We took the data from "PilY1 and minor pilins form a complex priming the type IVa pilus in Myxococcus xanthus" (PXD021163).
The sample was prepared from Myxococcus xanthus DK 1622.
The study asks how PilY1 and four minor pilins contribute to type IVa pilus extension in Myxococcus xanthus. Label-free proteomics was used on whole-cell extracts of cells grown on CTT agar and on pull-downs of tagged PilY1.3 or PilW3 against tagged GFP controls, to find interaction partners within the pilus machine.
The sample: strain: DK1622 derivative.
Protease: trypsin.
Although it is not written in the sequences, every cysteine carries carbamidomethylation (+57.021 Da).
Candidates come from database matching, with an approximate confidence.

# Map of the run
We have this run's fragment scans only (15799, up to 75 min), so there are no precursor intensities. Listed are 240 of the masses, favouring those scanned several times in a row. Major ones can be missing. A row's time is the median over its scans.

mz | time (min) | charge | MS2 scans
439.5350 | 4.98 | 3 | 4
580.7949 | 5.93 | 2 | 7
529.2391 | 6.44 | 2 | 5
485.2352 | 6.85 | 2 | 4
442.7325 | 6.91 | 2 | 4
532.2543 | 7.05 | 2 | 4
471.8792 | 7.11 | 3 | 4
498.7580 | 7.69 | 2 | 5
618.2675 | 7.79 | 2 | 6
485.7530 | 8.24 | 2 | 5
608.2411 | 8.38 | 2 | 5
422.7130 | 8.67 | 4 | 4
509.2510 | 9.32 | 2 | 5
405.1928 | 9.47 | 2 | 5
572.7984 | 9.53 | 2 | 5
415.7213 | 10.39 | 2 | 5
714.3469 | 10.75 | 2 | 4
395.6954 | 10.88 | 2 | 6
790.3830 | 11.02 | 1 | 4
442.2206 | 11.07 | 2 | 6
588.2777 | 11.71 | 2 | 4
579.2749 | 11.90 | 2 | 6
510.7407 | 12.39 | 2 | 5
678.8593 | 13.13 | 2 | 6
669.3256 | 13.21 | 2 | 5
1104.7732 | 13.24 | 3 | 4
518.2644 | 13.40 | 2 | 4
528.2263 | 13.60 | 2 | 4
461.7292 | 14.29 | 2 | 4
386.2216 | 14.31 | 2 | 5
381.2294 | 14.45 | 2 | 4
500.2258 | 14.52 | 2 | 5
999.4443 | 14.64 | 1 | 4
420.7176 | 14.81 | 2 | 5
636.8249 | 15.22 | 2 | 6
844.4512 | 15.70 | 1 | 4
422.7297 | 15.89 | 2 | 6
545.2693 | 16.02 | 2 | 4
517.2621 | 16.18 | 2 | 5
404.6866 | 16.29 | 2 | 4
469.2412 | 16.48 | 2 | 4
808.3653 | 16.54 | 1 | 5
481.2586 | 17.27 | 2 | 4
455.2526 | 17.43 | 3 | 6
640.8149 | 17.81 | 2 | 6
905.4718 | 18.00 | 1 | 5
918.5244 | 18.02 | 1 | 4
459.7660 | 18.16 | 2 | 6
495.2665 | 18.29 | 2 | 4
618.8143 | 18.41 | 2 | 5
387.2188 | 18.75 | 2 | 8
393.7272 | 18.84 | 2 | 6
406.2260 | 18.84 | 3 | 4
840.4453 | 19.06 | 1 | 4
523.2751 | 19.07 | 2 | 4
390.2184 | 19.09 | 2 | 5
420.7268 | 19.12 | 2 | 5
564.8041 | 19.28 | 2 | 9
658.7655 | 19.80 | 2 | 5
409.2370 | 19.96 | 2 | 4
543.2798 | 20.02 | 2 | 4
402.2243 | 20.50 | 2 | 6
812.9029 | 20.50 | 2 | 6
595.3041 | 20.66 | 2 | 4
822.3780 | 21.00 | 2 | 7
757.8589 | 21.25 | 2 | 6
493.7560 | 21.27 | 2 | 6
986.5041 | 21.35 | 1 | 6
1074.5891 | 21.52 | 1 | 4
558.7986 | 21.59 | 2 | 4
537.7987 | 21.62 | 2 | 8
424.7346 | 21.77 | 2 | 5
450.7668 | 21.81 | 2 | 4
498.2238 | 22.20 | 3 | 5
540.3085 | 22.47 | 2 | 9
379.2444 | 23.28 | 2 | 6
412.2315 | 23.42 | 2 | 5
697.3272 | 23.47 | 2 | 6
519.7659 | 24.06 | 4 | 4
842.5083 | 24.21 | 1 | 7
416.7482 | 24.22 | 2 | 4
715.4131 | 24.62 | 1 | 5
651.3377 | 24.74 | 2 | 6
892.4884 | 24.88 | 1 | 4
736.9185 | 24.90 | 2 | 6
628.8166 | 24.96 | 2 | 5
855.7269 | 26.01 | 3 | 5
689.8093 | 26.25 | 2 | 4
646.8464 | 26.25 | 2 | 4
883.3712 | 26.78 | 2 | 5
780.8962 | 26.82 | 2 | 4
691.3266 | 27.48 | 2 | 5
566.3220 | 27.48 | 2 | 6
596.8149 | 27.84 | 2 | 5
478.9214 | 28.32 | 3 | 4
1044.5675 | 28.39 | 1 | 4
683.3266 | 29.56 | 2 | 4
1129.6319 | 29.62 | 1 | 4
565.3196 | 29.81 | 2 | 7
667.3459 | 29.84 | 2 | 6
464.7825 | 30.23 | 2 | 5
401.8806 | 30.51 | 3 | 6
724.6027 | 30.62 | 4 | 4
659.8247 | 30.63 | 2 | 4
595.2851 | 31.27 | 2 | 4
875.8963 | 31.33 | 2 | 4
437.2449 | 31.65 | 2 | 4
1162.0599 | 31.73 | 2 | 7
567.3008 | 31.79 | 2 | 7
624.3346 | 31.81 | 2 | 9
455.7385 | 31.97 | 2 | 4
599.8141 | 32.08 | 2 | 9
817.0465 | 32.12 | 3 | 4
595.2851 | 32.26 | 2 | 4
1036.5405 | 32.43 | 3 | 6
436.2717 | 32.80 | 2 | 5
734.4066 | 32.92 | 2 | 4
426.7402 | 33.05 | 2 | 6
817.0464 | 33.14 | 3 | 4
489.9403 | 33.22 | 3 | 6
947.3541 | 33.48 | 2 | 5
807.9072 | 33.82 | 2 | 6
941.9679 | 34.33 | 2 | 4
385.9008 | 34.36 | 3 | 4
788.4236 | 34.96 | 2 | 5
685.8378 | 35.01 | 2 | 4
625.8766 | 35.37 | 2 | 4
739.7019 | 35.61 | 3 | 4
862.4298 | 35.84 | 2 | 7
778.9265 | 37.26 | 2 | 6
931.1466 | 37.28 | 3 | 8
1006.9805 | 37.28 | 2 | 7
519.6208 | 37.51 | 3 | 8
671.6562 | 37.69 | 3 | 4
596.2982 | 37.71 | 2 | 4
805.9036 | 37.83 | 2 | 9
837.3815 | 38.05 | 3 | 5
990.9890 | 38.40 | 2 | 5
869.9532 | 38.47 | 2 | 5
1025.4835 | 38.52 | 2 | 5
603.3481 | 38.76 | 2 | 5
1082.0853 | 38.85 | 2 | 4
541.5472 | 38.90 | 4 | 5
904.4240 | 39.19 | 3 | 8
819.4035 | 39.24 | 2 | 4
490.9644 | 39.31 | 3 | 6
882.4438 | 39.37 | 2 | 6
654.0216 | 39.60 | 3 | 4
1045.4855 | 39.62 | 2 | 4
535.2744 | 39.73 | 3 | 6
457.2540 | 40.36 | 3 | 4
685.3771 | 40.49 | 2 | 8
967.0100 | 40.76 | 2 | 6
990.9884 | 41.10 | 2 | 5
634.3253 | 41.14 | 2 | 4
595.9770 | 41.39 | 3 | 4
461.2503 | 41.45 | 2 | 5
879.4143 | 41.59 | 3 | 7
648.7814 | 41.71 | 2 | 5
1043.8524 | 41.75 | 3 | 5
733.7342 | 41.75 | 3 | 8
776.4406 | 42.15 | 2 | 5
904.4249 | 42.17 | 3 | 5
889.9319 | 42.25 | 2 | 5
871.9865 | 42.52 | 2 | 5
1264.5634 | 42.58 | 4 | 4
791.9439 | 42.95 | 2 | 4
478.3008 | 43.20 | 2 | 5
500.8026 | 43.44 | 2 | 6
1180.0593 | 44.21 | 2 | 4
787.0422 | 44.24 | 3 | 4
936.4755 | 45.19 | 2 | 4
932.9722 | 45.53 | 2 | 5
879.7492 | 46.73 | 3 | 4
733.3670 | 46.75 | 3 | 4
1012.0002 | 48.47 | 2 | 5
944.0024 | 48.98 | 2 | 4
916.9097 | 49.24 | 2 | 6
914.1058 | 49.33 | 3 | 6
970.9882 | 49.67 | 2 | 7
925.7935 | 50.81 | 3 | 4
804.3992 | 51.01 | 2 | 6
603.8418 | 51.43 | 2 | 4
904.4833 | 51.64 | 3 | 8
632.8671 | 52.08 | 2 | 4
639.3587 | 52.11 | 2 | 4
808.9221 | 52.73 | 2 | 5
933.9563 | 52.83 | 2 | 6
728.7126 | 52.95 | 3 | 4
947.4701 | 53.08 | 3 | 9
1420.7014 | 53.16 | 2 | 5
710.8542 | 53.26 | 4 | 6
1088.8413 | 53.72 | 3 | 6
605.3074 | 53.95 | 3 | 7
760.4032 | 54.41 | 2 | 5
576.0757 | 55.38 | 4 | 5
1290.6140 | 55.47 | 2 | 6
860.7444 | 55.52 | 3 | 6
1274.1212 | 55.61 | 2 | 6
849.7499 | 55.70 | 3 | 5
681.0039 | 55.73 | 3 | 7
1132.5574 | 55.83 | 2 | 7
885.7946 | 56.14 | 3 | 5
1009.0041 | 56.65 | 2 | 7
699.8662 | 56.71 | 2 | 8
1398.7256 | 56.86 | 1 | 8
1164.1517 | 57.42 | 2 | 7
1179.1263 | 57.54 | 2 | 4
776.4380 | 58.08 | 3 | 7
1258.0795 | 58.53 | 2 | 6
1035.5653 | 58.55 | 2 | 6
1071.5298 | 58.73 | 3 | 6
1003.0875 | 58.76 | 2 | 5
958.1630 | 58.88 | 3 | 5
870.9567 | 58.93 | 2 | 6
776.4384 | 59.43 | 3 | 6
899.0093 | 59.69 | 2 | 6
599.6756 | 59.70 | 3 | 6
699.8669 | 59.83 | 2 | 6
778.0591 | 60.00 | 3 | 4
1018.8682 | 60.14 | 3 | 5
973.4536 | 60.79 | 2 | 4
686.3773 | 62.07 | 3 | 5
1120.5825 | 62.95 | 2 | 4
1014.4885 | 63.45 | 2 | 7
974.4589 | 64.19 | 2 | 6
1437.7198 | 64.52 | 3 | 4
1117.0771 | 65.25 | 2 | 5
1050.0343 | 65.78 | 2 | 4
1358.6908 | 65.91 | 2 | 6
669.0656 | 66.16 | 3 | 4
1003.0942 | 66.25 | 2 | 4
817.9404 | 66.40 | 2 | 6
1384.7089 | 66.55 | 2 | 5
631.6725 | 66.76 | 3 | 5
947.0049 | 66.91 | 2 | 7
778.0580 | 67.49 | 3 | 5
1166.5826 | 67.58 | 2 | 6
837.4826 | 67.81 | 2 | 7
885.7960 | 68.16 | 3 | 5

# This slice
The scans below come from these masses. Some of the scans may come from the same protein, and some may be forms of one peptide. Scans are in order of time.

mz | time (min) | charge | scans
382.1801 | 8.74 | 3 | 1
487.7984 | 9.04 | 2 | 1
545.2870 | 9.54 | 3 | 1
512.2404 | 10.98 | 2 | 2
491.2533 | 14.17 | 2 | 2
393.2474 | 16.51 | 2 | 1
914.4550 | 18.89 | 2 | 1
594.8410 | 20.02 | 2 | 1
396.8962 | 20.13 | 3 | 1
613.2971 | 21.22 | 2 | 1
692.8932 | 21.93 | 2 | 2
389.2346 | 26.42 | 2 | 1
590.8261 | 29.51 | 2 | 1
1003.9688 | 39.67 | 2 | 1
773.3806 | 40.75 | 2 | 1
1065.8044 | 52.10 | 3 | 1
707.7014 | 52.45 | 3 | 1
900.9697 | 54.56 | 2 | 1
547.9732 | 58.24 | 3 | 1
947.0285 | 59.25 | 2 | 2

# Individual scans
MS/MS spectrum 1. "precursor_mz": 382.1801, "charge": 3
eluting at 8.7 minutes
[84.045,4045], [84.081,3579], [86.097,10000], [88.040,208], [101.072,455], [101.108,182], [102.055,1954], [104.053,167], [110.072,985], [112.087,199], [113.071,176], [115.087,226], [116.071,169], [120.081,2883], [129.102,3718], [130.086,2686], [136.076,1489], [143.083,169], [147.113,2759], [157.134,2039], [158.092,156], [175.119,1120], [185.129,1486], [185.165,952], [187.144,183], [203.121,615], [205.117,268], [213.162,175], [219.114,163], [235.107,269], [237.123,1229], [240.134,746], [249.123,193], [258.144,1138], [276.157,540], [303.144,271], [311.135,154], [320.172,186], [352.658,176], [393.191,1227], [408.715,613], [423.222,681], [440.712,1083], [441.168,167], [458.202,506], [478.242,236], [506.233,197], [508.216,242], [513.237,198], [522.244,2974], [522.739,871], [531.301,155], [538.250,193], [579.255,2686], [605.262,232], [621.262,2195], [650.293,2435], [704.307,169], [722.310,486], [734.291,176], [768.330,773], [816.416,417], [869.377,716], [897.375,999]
Fragment assignments:
- y1 +K, 147.113
- y2 +E, 276.157
- y3 +F, 423.222
- y4 +D, 538.250
- y7++ +RGE, 440.712
- y8++ +Y, 522.244
- b4, 478.242
- b6 +ED, 722.310
- b7 +F, 869.377
- y1-H2O, 129.102
- y1-NH3, 130.086
- y2-H2O, 258.144
- y8-H2O++, 513.237
- b6-H2O, 704.307
- b6-H2O++, 352.658
- a2, 237.123
- internal RGED, 458.202
- internal YRGE, 506.233
- imm(E-H2O), 84.045
- imm(K-NH3), 84.081
- imm(D), 88.040
- imm(K), 101.108
- imm(E), 102.055
- imm(R-NH3), 112.087
- imm(F), 120.081
- imm(Y), 136.076
Suggested sequence: TYRGEDFEK (0.99)

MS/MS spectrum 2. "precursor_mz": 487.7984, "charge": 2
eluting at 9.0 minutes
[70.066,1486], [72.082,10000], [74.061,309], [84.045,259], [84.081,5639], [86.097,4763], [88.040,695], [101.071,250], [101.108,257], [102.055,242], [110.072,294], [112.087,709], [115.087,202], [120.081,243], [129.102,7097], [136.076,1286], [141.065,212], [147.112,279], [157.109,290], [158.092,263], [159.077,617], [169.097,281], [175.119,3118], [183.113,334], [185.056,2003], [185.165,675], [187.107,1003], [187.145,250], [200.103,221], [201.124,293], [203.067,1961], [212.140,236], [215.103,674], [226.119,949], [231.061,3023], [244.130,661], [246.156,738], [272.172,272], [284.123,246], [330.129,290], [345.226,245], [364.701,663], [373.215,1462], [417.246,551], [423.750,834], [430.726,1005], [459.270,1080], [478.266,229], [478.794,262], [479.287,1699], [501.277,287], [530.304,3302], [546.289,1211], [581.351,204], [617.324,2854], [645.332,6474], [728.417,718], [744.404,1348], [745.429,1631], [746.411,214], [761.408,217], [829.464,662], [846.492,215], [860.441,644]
Fragment assignments:
- y1 +R, 175.119
- y2 +P, 272.172
- y7, 846.492
- y7++, 423.750
- y1-H2O, 157.109
- y1-NH3, 158.092
- y5-NH3, 581.351
- y6-NH3, 728.417
- y7-NH3, 829.464
- b2-H2O, 212.140
- b5-NH3, 530.304
- a1, 101.108
- prec-H2O++, 478.794
- prec-NH3++, 479.287
- imm(P), 70.066
- imm(T), 74.061
- imm(K-NH3), 84.081
- imm(L/I), 86.097
- imm(R-NH3), 112.087
- imm(F), 120.081
Suggested sequence: KTFGLRPR (0.90)
Likely interfering peptide: DDVDANVAR, 2+, precursor 487.73. Ions: b2 231.061, y2 246.156, b3 330.129, y3 345.226, y4 459.270, y6 645.332, y7 744.404

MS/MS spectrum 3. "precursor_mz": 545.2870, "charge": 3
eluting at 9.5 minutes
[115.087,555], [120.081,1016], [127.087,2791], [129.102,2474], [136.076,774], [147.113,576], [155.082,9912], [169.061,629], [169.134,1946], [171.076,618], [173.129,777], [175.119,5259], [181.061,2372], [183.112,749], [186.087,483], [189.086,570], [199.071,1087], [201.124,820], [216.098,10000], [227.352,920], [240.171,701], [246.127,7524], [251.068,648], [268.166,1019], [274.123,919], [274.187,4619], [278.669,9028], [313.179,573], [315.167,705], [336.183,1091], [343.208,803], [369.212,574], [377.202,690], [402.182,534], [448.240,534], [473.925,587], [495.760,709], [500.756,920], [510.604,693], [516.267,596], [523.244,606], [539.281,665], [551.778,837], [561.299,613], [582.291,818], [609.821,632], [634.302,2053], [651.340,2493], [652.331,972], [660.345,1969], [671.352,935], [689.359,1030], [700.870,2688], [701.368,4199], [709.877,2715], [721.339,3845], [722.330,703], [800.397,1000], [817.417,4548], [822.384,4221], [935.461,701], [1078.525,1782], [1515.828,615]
Fragment assignments:
- y1 +R, 175.119
- y3 +PA, 343.208
- y5++ +GR, 278.669
- y6 +D, 671.352
- y6++, 336.183
- y8++ +YR, 495.760
- y10++ +VE, 609.821
- y11++ +T, 660.345
- y12++ +V, 709.877
- b2 +SQ, 216.098
- b3 +V, 315.167
- b9, 1078.525
- y9-NH3++, 551.778
- y11-H2O++, 651.340
- y12-H2O++, 700.870
- y12-NH3++, 701.368
- b2-NH3, 199.071
- prec-H2O+++, 539.281
- internal VT-CO, 173.129
- internal VT-H2O, 183.112
- internal VT, 201.124
- imm(Y), 136.076
Suggested sequence: SQVTVEYRDGRPAR (0.99)

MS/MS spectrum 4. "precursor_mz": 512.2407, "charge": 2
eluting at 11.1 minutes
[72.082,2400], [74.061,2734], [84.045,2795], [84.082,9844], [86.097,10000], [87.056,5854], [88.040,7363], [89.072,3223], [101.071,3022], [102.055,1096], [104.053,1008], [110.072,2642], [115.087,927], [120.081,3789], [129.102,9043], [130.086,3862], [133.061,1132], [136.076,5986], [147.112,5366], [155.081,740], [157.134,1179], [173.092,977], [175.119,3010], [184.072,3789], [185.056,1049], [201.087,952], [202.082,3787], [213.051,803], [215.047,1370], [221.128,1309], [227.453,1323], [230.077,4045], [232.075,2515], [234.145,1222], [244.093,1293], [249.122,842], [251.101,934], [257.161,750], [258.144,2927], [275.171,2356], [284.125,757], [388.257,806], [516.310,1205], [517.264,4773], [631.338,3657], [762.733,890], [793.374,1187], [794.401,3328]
Fragment assignments: none made
Suggested sequence: no reliable match

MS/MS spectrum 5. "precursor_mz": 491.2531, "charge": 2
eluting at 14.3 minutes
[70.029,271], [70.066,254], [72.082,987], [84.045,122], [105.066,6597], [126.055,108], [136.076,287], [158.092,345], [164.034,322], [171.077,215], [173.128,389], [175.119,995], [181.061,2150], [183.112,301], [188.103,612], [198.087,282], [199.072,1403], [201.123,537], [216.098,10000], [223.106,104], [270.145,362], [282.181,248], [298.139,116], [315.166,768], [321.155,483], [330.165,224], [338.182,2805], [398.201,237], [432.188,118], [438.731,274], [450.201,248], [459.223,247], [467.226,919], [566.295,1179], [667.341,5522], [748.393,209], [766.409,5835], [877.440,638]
Against scan 3, this peptide measures about 652.35 Da lighter. Recurring here: scan 3's b2, b3 and y1.
Fragment assignments:
- y1 +R, 175.119
- y2 +Y, 338.182
- y3 +E, 467.226
- y4 +V, 566.295
- y5 +T, 667.341
- y6 +V, 766.409
- b2 +SQ, 216.098
- b3 +V, 315.166
- y1-NH3, 158.092
- y2-NH3, 321.155
- y3-NH3, 450.201
- y6-H2O, 748.393
- y7-NH3, 877.440
- y7-H2O++, 438.731
- b2-H2O, 198.087
- b2-NH3, 199.072
- b3-NH3, 298.139
- b4-H2O, 398.201
- a2, 188.103
- internal VT-CO, 173.128
- internal VT-H2O, 183.112
- internal VT, 201.123
- internal TVE, 330.165
- imm(V), 72.082
- imm(E-H2O), 84.045
- imm(Y), 136.076
Suggested sequence: SQVTVEYR (0.99)

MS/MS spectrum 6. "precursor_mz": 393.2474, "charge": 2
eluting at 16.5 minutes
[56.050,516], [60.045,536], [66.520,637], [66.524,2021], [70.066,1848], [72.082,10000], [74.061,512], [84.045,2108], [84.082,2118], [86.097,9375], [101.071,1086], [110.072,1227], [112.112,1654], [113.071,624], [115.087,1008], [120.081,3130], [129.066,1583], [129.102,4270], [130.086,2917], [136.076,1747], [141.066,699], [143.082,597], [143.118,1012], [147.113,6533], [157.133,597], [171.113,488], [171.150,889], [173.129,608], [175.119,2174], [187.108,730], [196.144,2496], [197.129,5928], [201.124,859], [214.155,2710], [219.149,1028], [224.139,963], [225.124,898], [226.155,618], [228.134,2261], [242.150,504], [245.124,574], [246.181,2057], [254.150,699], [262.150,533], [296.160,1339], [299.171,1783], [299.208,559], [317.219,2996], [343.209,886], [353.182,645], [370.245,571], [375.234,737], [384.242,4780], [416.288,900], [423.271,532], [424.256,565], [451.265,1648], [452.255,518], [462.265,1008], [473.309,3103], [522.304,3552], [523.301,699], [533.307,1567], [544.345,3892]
Fragment assignments:
- y1 +K, 147.113
- y2 +V, 246.181
- y3 +A, 317.219
- y4 +V, 416.288
- y5 +G, 473.309
- y6 +A, 544.345
- b2 +QL, 242.150
- y1-H2O, 129.102
- y1-NH3, 130.086
- y3-H2O, 299.208
- b2-H2O, 224.139
- b2-NH3, 225.124
- b3-NH3, 296.160
- b4-NH3, 353.182
- b5-H2O, 451.265
- b5-NH3, 452.255
- b6-H2O, 522.304
- a1, 101.071
- a2, 214.155
- prec-H2O++, 384.242
- internal AG, 129.066
- internal VA-CO, 143.118
- internal VA, 171.113
- internal AGV, 228.134
- internal AGVA, 299.171
- imm(V), 72.082
- imm(Q-NH3), 84.045
- imm(K-NH3), 84.082
- imm(L/I), 86.097
Suggested sequence: QLAGVAVK (0.99)

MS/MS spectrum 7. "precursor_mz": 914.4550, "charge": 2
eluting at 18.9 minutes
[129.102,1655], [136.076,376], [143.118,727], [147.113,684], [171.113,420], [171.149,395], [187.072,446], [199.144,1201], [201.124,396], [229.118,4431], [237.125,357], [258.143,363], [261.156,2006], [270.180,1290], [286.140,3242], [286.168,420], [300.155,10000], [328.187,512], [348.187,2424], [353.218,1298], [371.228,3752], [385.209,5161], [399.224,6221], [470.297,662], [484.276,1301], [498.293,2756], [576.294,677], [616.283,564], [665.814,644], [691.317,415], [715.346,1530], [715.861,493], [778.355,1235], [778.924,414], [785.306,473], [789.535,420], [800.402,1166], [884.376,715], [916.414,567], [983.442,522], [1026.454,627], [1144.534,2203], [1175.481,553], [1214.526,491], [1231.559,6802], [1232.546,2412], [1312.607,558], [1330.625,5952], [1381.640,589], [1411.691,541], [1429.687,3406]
Fragment assignments:
- y1 +K, 147.113
- y2 +N, 261.156
- y3 +S, 348.187
- y5 +EV, 576.294
- y6 +D, 691.317
- y7 +S, 778.355
- y10 +TQH, 1144.534
- y11 +S, 1231.559
- y11++, 616.283
- y12 +V, 1330.625
- y12++, 665.814
- y13 +V, 1429.687
- y13++, 715.346
- y15++ +AV, 800.402
- b2 +ID, 229.118
- b3 +A, 300.155
- b4 +V, 399.224
- b5 +V, 498.293
- b13, 1381.640
- y1-H2O, 129.102
- y9-NH3, 1026.454
- y11-NH3, 1214.526
- y12-H2O, 1312.607
- y13-H2O, 1411.691
- a2, 201.124
- a4, 371.228
- a5, 470.297
- internal AV-CO, 143.118
- internal AV, 171.113
- internal VV-CO, 171.149
- internal DA, 187.072
- internal VV, 199.144
- internal AVV, 270.180
- internal DAV, 286.140
- internal DAVV, 385.209
Suggested sequence: IDAVVVSTQHSDEVSNK (0.99)

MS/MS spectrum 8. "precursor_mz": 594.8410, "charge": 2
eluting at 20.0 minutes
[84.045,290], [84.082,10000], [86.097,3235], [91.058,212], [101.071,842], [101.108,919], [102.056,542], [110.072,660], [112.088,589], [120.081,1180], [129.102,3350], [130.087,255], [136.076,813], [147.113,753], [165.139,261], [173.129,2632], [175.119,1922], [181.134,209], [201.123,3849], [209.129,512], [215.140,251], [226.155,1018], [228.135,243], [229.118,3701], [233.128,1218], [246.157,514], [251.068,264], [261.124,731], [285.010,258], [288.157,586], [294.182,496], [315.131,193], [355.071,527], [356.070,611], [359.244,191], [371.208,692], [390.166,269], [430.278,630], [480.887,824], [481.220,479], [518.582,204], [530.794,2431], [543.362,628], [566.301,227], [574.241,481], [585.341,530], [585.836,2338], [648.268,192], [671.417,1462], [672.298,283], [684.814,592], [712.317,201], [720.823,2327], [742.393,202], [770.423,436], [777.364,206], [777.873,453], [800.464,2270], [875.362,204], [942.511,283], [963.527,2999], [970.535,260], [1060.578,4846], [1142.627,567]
Fragment assignments:
- y1 +R, 175.119
- y2 +A, 246.157
- y3 +I, 359.244
- y4 +A, 430.278
- y5 +L, 543.362
- y6 +Q, 671.417
- y7 +E, 800.464
- y8 +Y, 963.527
- y9 +P, 1060.578
- y9++, 530.794
- b2 +KP, 226.155
- b2-NH3, 209.129
- b3-H2O, 371.208
- a1, 101.108
- prec-H2O++, 585.836
- internal PYE, 390.166
- imm(E-H2O), 84.045
- imm(K-NH3), 84.082
- imm(L/I), 86.097
- imm(Q), 101.071
- imm(E), 102.056
- imm(R-NH3), 112.088
- imm(Y), 136.076
Suggested sequence: KPYEQLAIAR (0.99)

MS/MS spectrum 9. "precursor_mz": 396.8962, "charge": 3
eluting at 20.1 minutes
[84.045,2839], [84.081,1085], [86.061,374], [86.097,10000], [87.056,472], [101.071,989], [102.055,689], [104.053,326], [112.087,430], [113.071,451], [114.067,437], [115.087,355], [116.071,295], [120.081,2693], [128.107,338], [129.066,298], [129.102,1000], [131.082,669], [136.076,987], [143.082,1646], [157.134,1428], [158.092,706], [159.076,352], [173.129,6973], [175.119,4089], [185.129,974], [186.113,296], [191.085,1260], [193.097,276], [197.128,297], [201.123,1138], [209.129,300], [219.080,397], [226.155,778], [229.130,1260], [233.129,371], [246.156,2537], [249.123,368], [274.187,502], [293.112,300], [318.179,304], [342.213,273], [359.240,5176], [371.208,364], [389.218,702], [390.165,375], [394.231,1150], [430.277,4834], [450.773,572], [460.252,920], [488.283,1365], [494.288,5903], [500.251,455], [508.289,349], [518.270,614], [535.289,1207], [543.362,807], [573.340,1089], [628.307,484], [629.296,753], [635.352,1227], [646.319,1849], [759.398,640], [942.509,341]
The same neutral mass as scan 8, in a different charge state and at about the same time. Shared peaks include scan 8's b2, y1, y2, y3, y4 and y5.
Fragment assignments:
- y1 +R, 175.119
- y2 +A, 246.156
- y3 +I, 359.240
- y4 +A, 430.277
- y5 +L, 543.362
- b2 +KP, 226.155
- b3 +Y, 389.218
- b5 +EQ, 646.319
- b6 +L, 759.398
- y1-NH3, 158.092
- y2-NH3, 229.130
- y3-NH3, 342.213
- b2-NH3, 209.129
- b3-H2O, 371.208
- b4-H2O, 500.251
- b5-H2O, 628.307
- b5-NH3, 629.296
- internal LA-CO, 157.134
- internal LA, 185.129
- internal YE, 293.112
- internal PYE, 390.165
- imm(E-H2O), 84.045
- imm(K-NH3), 84.081
- imm(L/I), 86.097
- imm(Q), 101.071
- imm(E), 102.055
- imm(R-NH3), 112.087
- imm(Y), 136.076
Suggested sequence: KPYEQLAIAR (0.99)

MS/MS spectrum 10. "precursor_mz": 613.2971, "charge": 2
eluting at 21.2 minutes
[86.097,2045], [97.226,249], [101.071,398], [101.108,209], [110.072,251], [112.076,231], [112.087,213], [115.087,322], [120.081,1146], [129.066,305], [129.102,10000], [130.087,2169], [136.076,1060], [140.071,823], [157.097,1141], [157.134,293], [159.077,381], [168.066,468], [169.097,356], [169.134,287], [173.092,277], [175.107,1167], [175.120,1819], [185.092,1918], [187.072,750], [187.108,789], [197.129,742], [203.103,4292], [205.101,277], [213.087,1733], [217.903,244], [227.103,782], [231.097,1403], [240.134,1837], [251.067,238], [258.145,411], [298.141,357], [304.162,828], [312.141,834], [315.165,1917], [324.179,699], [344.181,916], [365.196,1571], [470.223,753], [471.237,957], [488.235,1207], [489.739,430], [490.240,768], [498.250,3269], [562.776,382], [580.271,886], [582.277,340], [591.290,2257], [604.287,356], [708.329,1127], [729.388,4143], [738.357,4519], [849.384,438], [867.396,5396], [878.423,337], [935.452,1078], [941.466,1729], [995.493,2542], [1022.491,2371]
Fragment assignments:
- y1 +R, 175.120
- y2 +E, 304.162
- y3 +W, 490.240
- y4 +T, 591.290
- y5 +F, 738.357
- y6 +E, 867.396
- y7 +K, 995.493
- y7++, 498.250
- y8++ +E, 562.776
- b2 +TE, 231.097
- b4 +KE, 488.235
- y6-H2O, 849.384
- y7-NH3++, 489.739
- b2-H2O, 213.087
- b4-H2O, 470.223
- a2, 203.103
- prec-H2O++, 604.287
- internal EK-H2O, 240.134
- internal EK, 258.145
- imm(K), 101.108
- imm(R-NH3), 112.087
- imm(F), 120.081
Suggested sequence: TEKEFTWER (0.99)

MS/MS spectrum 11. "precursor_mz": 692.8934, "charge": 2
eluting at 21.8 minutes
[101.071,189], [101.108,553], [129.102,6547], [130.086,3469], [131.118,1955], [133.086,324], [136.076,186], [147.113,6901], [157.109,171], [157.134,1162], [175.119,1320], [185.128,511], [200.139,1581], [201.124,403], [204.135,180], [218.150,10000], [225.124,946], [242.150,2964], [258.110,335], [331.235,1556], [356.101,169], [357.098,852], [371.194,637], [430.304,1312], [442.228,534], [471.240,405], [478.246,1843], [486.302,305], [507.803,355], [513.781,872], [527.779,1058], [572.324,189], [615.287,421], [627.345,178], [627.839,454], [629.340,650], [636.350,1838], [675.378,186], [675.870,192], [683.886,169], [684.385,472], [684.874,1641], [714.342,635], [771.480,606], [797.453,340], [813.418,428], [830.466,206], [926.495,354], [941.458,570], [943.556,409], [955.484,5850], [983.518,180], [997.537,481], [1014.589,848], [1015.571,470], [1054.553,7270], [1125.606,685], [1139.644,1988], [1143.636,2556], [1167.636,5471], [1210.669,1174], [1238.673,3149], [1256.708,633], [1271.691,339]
Fragment assignments:
- y1 +K, 147.113
- y2 +A, 218.150
- y3 +I, 331.235
- y4 +V, 430.304
- y7 +RED, 830.466
- y8 +I, 943.556
- y9 +A, 1014.589
- y9++, 507.803
- y10 +E, 1143.636
- y10++, 572.324
- y11 +Q, 1271.691
- y11++, 636.350
- b2 +IQ, 242.150
- b3 +E, 371.194
- b4 +A, 442.228
- b8, 955.484
- b8++, 478.246
- b9 +V, 1054.553
- b9++, 527.779
- b10 +I, 1167.636
- b11 +A, 1238.673
- y1-H2O, 129.102
- y1-NH3, 130.086
- y2-H2O, 200.139
- y2-NH3, 201.124
- y11-H2O++, 627.345
- y11-NH3++, 627.839
- b2-NH3, 225.124
- a10, 1139.644
- prec-H2O++, 683.886
- prec-NH3++, 684.385
- internal AI-CO, 157.134
- internal AI, 185.128
- internal QE, 258.110
- imm(Q), 101.071
- imm(K), 101.108
Suggested sequence: IQEAIREDVIAK (0.99)

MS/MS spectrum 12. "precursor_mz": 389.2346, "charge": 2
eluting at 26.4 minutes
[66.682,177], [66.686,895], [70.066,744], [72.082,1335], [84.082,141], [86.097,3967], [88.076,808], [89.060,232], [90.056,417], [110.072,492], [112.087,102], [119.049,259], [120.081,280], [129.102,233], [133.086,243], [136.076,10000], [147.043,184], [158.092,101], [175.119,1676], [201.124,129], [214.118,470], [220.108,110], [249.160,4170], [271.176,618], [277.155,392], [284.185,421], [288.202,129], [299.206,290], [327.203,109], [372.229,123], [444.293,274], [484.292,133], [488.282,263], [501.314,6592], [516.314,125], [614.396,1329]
Fragment assignments:
- y1 +R, 175.119
- y2 +I, 288.202
- y4 +GV, 444.293
- y5 +G, 501.314
- y6 +L, 614.396
- b2 +YL, 277.155
- y1-NH3, 158.092
- y2-NH3, 271.176
- y5-NH3, 484.292
- a2, 249.160
- internal GGV, 214.118
- internal LGGV, 327.203
- imm(V), 72.082
- imm(L/I), 86.097
- imm(R-NH3), 112.087
- imm(Y), 136.076
Suggested sequence: YLGGVIR (0.99)

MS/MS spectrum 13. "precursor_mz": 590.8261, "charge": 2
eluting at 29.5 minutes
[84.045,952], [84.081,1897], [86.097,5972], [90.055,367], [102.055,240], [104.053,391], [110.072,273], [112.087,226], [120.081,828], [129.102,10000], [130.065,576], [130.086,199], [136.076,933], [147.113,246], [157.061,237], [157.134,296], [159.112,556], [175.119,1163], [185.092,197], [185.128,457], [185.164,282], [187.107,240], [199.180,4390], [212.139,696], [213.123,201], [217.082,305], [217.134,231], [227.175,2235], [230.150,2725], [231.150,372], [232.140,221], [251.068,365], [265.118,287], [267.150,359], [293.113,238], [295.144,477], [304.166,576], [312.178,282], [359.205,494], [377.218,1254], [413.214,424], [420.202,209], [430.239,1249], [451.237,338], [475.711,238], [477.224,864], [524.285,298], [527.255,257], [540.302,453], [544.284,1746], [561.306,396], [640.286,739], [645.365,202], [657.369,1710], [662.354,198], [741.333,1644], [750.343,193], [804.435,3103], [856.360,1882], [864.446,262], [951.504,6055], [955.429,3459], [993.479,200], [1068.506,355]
Fragment assignments:
- y1 +R, 175.119
- y2 +G, 232.140
- y4 +PT, 430.239
- y5 +N, 544.284
- y6 +I, 657.369
- y7 +F, 804.435
- y8 +F, 951.504
- y9++ +K, 540.302
- b2 +TK, 230.150
- b3 +F, 377.218
- b4 +F, 524.285
- y4-NH3, 413.214
- y5-NH3, 527.255
- b2-H2O, 212.139
- b2-NH3, 213.123
- b3-H2O, 359.205
- internal FF-CO, 267.150
- internal FF, 295.144
- imm(K-NH3), 84.081
- imm(L/I), 86.097
- imm(R-NH3), 112.087
- imm(F), 120.081
- b2 iso1, 231.150
Suggested sequence: TKFFINPTGR (0.99)
Likely interfering peptide: IIVDTYGGMGR, 2+, precursor 591.30. Ions: b2 227.175, y4 420.202, y5 477.224, y6 640.286, y7 741.333, y8 856.360, y9 955.429, y10 1068.506

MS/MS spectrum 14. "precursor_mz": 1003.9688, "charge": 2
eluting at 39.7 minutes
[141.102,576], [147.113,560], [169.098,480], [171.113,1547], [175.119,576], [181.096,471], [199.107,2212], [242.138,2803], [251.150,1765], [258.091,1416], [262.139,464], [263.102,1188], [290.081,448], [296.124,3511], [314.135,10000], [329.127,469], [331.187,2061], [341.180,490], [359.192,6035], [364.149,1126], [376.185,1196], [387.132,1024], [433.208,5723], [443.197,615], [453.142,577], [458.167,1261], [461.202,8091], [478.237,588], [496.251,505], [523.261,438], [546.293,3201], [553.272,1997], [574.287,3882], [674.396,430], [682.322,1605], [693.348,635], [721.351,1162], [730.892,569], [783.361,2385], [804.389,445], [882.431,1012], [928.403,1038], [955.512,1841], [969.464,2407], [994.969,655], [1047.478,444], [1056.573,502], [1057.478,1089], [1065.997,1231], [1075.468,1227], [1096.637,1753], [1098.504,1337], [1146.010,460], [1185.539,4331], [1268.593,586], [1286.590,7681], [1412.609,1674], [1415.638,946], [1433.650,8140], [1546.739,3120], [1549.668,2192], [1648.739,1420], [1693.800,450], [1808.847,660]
Fragment assignments:
- y1 +K, 147.113
- y2 +D, 262.139
- y3 +P, 359.192
- y4 +H, 496.251
- y5 +G, 553.272
- y6 +E, 682.322
- y7 +T, 783.361
- y8 +V, 882.431
- y9 +S, 969.464
- y10 +E, 1098.504
- y11 +S, 1185.539
- y12 +T, 1286.590
- y13 +F, 1433.650
- y14 +L, 1546.739
- y15 +F, 1693.800
- y16 +D, 1808.847
- b2 +PT, 199.107
- b3 +D, 314.135
- b4 +F, 461.202
- b5 +L, 574.287
- b6 +F, 721.351
- b15, 1648.739
- y3-H2O, 341.180
- y4-H2O, 478.237
- y13-H2O, 1415.638
- b2-H2O, 181.096
- b3-H2O, 296.124
- b4-H2O, 443.197
- b7-H2O, 804.389
- a2, 171.113
- a4, 433.208
- a5, 546.293
- prec-H2O++, 994.969
- internal DF, 263.102
- internal TDF, 364.149
- internal DFL, 376.185
Suggested sequence: PTDFLFTSESVTEGHPDK (0.99)

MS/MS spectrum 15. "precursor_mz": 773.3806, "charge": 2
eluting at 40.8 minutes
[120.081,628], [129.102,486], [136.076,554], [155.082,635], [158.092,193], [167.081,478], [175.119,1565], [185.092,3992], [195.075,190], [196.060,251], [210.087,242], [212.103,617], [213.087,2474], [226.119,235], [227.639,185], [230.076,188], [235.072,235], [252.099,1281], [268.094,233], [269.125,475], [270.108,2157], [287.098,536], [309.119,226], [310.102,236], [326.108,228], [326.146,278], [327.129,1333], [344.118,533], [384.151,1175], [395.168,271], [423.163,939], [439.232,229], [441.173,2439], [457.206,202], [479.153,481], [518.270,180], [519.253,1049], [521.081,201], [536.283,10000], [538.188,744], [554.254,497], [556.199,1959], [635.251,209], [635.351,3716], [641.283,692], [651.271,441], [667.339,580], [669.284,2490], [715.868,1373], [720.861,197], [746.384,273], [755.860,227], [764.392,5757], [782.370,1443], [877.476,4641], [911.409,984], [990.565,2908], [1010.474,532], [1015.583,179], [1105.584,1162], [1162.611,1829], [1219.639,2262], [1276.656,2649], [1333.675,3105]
Fragment assignments:
- y1 +R, 175.119
- y3 +TY, 439.232
- y4 +P, 536.283
- y5 +V, 635.351
- y6 +E, 764.392
- y7 +I, 877.476
- y8 +L, 990.565
- y9 +D, 1105.584
- y10 +G, 1162.611
- y11 +G, 1219.639
- y12 +G, 1276.656
- y13 +G, 1333.675
- y13++, 667.339
- y14++ +P, 715.868
- b2 +DP, 213.087
- b3 +G, 270.108
- b4 +G, 327.129
- b5 +G, 384.151
- b6 +G, 441.173
- b7 +D, 556.199
- b8 +L, 669.284
- b9 +I, 782.370
- b10 +E, 911.409
- b11 +V, 1010.474
- y1-NH3, 158.092
- y4-H2O, 518.270
- y4-NH3, 519.253
- y6-H2O, 746.384
- b2-H2O, 195.075
- b3-H2O, 252.099
- b4-H2O, 309.119
- b6-H2O, 423.163
- b7-H2O, 538.188
- b8-H2O, 651.271
- a2, 185.092
- internal PG, 155.082
- internal PGG, 212.103
- internal GGD, 230.076
- internal PGGG, 269.125
- internal GGGD, 287.098
- internal PGGGG, 326.146
- imm(Y), 136.076
Suggested sequence: DPGGGGDLIEVPTYR (0.99)

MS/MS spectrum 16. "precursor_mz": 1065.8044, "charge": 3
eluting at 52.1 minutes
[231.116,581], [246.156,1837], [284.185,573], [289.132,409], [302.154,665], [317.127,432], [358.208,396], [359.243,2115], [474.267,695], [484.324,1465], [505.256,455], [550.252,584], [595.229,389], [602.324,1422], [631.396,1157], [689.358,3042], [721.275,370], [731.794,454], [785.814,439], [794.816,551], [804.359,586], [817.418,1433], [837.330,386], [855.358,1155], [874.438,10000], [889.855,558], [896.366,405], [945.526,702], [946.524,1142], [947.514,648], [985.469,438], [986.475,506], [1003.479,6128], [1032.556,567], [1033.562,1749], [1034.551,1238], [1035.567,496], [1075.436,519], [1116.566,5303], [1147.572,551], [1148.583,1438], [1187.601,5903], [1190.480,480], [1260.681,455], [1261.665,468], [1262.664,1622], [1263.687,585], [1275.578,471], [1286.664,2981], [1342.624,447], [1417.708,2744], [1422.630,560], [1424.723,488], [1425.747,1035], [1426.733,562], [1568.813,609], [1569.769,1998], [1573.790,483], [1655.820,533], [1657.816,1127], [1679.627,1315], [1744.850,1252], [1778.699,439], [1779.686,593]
Fragment assignments:
- y2 +AR, 246.156
- y3 +I, 359.243
- y4 +D, 474.267
- y5 +Q, 602.324
- y6 +S, 689.358
- y7 +Q, 817.418
- y8 +G, 874.438
- y9 +E, 1003.479
- y10 +I, 1116.566
- y11 +A, 1187.601
- y12 +V, 1286.664
- y13 +M, 1417.708
- y15 +GV, 1573.790
- b5, 550.252
- b8 +SSM, 855.358
- b10 +GY, 1075.436
- b16, 1679.627
- b17 +V, 1778.699
- y9-H2O, 985.469
- y27-H2O++, 1422.630
- internal VM, 231.116
- internal MVA, 302.154
- internal CGV, 317.127
- y9-H2O iso1, 986.475
Suggested sequence: IGYTDSSMGYDGNTCGVMVAIEGQSQDIAR (0.99)

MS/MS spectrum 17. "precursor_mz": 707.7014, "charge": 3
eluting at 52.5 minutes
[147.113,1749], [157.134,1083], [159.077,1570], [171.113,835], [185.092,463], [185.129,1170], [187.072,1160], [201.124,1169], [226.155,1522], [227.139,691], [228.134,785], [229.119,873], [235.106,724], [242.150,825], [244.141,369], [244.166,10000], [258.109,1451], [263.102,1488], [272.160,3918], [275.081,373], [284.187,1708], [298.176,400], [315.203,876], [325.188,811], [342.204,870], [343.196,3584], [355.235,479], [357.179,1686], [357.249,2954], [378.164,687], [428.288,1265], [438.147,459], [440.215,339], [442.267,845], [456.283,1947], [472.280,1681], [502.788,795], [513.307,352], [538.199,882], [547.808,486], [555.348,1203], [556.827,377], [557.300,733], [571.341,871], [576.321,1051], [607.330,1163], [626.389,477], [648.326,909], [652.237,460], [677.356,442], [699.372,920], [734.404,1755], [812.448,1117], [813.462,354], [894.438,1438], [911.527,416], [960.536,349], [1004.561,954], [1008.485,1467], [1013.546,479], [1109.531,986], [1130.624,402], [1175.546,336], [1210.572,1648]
Fragment assignments:
- y1 +K, 147.113
- y2 +P, 244.166
- y3 +I, 357.249
- y4 +D, 472.280
- y5 +V, 571.341
- y6 +Y, 734.404
- y7 +C, 894.438
- y8 +N, 1008.485
- y9 +T, 1109.531
- y10 +T, 1210.572
- b2 +TG, 159.077
- b3 +L, 272.160
- b4 +A, 343.196
- b5 +I, 456.283
- b6 +V, 555.348
- b7 +A, 626.389
- b9 +GE, 812.448
- b10 +V, 911.527
- y2-H2O, 226.155
- y2-NH3, 227.139
- b4-H2O, 325.188
- a4, 315.203
- a5, 428.288
- internal LA-CO, 157.134
- internal GL, 171.113
- internal LA, 185.129
- internal GE, 187.072
- internal VT, 201.124
- internal VAG, 228.134
- internal EV, 229.119
- internal GLA, 242.150
- internal AGE, 258.109
- internal NC, 275.081
- internal GLAI, 355.235
- internal VAGE, 357.179
- internal YVD, 378.164
- internal NCY, 438.147
- internal CYVD, 538.199
Suggested sequence: TGLAIVAGEVTTNCYVDIPK (0.99)

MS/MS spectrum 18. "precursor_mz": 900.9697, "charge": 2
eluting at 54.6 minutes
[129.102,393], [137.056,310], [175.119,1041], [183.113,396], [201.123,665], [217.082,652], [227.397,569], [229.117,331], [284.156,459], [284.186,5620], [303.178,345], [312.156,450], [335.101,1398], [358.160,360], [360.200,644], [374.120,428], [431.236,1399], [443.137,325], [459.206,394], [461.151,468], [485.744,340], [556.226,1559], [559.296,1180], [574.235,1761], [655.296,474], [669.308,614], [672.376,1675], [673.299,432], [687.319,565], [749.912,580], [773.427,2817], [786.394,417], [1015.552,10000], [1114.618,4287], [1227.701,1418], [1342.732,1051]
Fragment assignments:
- y1 +R, 175.119
- y2 +Q, 303.178
- y3 +G, 360.200
- y4 +A, 431.236
- y5 +Q, 559.296
- y6 +L, 672.376
- y7 +T, 773.427
- y9 +LE, 1015.552
- y10 +V, 1114.618
- y11 +L, 1227.701
- y12 +D, 1342.732
- b2 +LS, 201.123
- b4 +EE, 459.206
- b5 +D, 574.235
- b6 +L, 687.319
- b7 +V, 786.394
- b2-H2O, 183.113
- b3-H2O, 312.156
- b5-H2O, 556.226
- b6-H2O, 669.308
- internal SE, 217.082
- internal DL, 229.117
- internal EDL, 358.160
- internal EED, 374.120
- internal SEED, 461.151
Suggested sequence: LSEEDLVLETLQAGQR (0.99)

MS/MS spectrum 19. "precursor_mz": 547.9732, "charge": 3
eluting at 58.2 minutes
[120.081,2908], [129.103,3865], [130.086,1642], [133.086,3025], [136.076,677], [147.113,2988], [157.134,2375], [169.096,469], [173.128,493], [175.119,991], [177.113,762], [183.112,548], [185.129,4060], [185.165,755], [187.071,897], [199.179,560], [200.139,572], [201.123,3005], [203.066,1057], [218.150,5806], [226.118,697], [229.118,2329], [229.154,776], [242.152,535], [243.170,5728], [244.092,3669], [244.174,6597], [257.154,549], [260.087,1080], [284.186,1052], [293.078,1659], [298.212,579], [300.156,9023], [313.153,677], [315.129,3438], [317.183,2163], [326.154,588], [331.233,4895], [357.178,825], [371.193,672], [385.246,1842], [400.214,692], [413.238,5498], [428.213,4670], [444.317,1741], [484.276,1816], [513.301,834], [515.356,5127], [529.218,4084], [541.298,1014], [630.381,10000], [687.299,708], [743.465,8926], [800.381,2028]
Fragment assignments:
- y1 +K, 147.113
- y2 +A, 218.150
- y3 +I, 331.233
- y4 +I, 444.317
- y5 +A, 515.356
- y6 +D, 630.381
- y7 +L, 743.465
- b2 +IA, 185.129
- b3 +D, 300.156
- b4 +Q, 428.213
- b5 +I, 541.298
- b8 +SDG, 800.381
- y1-H2O, 129.103
- y1-NH3, 130.086
- y2-H2O, 200.139
- y2-NH3, 201.123
- a2, 157.134
- a5, 513.301
- internal AD, 187.071
- internal SD, 203.066
- internal LD, 229.118
- internal QI, 242.152
- internal DQ, 244.092
- internal SDG, 260.087
- internal AII, 298.212
- internal ADQ, 315.129
- internal DQI, 357.178
- internal LDAI, 413.238
Suggested sequence: IADQISDGVLDAIIAK (0.99)

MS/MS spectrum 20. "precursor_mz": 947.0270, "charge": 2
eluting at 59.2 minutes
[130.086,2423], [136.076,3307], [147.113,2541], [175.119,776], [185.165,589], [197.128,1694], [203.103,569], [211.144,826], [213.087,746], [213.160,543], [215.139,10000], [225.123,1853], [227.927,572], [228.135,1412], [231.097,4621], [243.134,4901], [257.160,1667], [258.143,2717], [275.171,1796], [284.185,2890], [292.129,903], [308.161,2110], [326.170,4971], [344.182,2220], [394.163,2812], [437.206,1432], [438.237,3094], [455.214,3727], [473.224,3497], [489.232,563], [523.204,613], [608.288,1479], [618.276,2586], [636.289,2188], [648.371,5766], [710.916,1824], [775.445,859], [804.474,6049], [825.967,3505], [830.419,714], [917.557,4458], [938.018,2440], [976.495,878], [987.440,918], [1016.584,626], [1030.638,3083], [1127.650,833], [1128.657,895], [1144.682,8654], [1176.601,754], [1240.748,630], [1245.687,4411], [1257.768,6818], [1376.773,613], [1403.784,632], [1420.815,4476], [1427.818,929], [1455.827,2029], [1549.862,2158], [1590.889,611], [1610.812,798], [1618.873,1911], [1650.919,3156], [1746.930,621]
Fragment assignments:
- y1 +K, 147.113
- y2 +Q, 275.171
- y3 +Y, 438.237
- y5 +PI, 648.371
- y6 +R, 804.474
- y7 +L, 917.557
- y8 +L, 1030.638
- y9 +N, 1144.682
- y10 +L, 1257.768
- y11 +Y, 1420.815
- y11++, 710.916
- y12 +E, 1549.862
- y12++, 775.445
- y13 +T, 1650.919
- y13++, 825.967
- b2 +EI, 243.134
- b3 +T, 344.182
- b4 +E, 473.224
- b5 +Y, 636.289
- b8 +LNL, 976.495
- b10 +LR, 1245.687
- b12 +PI, 1455.827
- b13 +Y, 1618.873
- b14 +Q, 1746.930
- y1-NH3, 130.086
- y2-H2O, 257.160
- y2-NH3, 258.143
- y9-NH3, 1127.650
- y10-NH3, 1240.748
- b2-H2O, 225.123
- b3-H2O, 326.170
- b4-H2O, 455.214
- b5-H2O, 618.276
- a2, 215.139
- a5, 608.288
- a12, 1427.818
- a13, 1590.889
- prec-H2O++, 938.018
- internal TE-CO, 203.103
- internal PI, 211.144
- internal TE-H2O, 213.087
- internal LN, 228.135
- internal TE, 231.097
- internal YQ, 292.129
- internal TEY, 394.163
- imm(Y), 136.076
- y9-NH3 iso1, 1128.657
Suggested sequence: EITEYLNLLRPIYQK (0.99)

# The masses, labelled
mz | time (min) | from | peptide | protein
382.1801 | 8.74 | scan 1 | TYRGEDFEK | Lipoprotein (Q1D0K2)
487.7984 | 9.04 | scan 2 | KTFGLRPR | metK
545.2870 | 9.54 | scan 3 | SQVTVEYRDGRPAR | metK
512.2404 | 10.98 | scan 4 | unassigned | -
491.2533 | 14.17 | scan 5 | SQVTVEYR | metK
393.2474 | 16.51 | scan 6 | QLAGVAVK | Lipoprotein (Q1D0K2)
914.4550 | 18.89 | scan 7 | IDAVVVSTQHSDEVSNK | metK
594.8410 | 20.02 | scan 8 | KPYEQLAIAR | Lipoprotein (Q1D0K2)
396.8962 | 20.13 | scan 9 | KPYEQLAIAR | Lipoprotein (Q1D0K2)
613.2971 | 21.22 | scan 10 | TEKEFTWER | metK
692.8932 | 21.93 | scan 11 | IQEAIREDVIAK | metK
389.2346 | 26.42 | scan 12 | YLGGVIR | Lipoprotein (Q1D0K2)
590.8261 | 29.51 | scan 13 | TKFFINPTGR | metK
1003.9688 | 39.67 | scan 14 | PTDFLFTSESVTEGHPDK | metK
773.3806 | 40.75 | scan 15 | DPGGGGDLIEVPTYR | Lipoprotein (Q1D0K2)
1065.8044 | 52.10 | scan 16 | IGYTDSSMGYDGNTCGVMVAIEGQSQDIAR | metK
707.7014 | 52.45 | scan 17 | TGLAIVAGEVTTNCYVDIPK | metK
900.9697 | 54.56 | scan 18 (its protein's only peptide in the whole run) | LSEEDLVLETLQAGQR | Lipoprotein (Q1D2Z8) (rests on one peptide)
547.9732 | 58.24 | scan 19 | IADQISDGVLDAIIAK | metK
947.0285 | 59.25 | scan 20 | EITEYLNLLRPIYQK | metK

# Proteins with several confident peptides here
- Scans 1, 6, 8, 9, 12 and 15: 5 peptides of Lipoprotein (MXAN_5683, Q1D0K2). These scans cover residues 122-130, 170-186, 269-283 and 327-334 of its 418 residues.
- Scans 2, 3, 5, 7, 10, 11, 13, 14, 16, 17, 19 and 20: 12 peptides of S-adenosylmethionine synthase (metK, Q1CY83). These scans cover residues 2-35, 49-68, 77-106, 165-195, 197-208, 219-228, 330-352 and 362-370 of its 396 residues.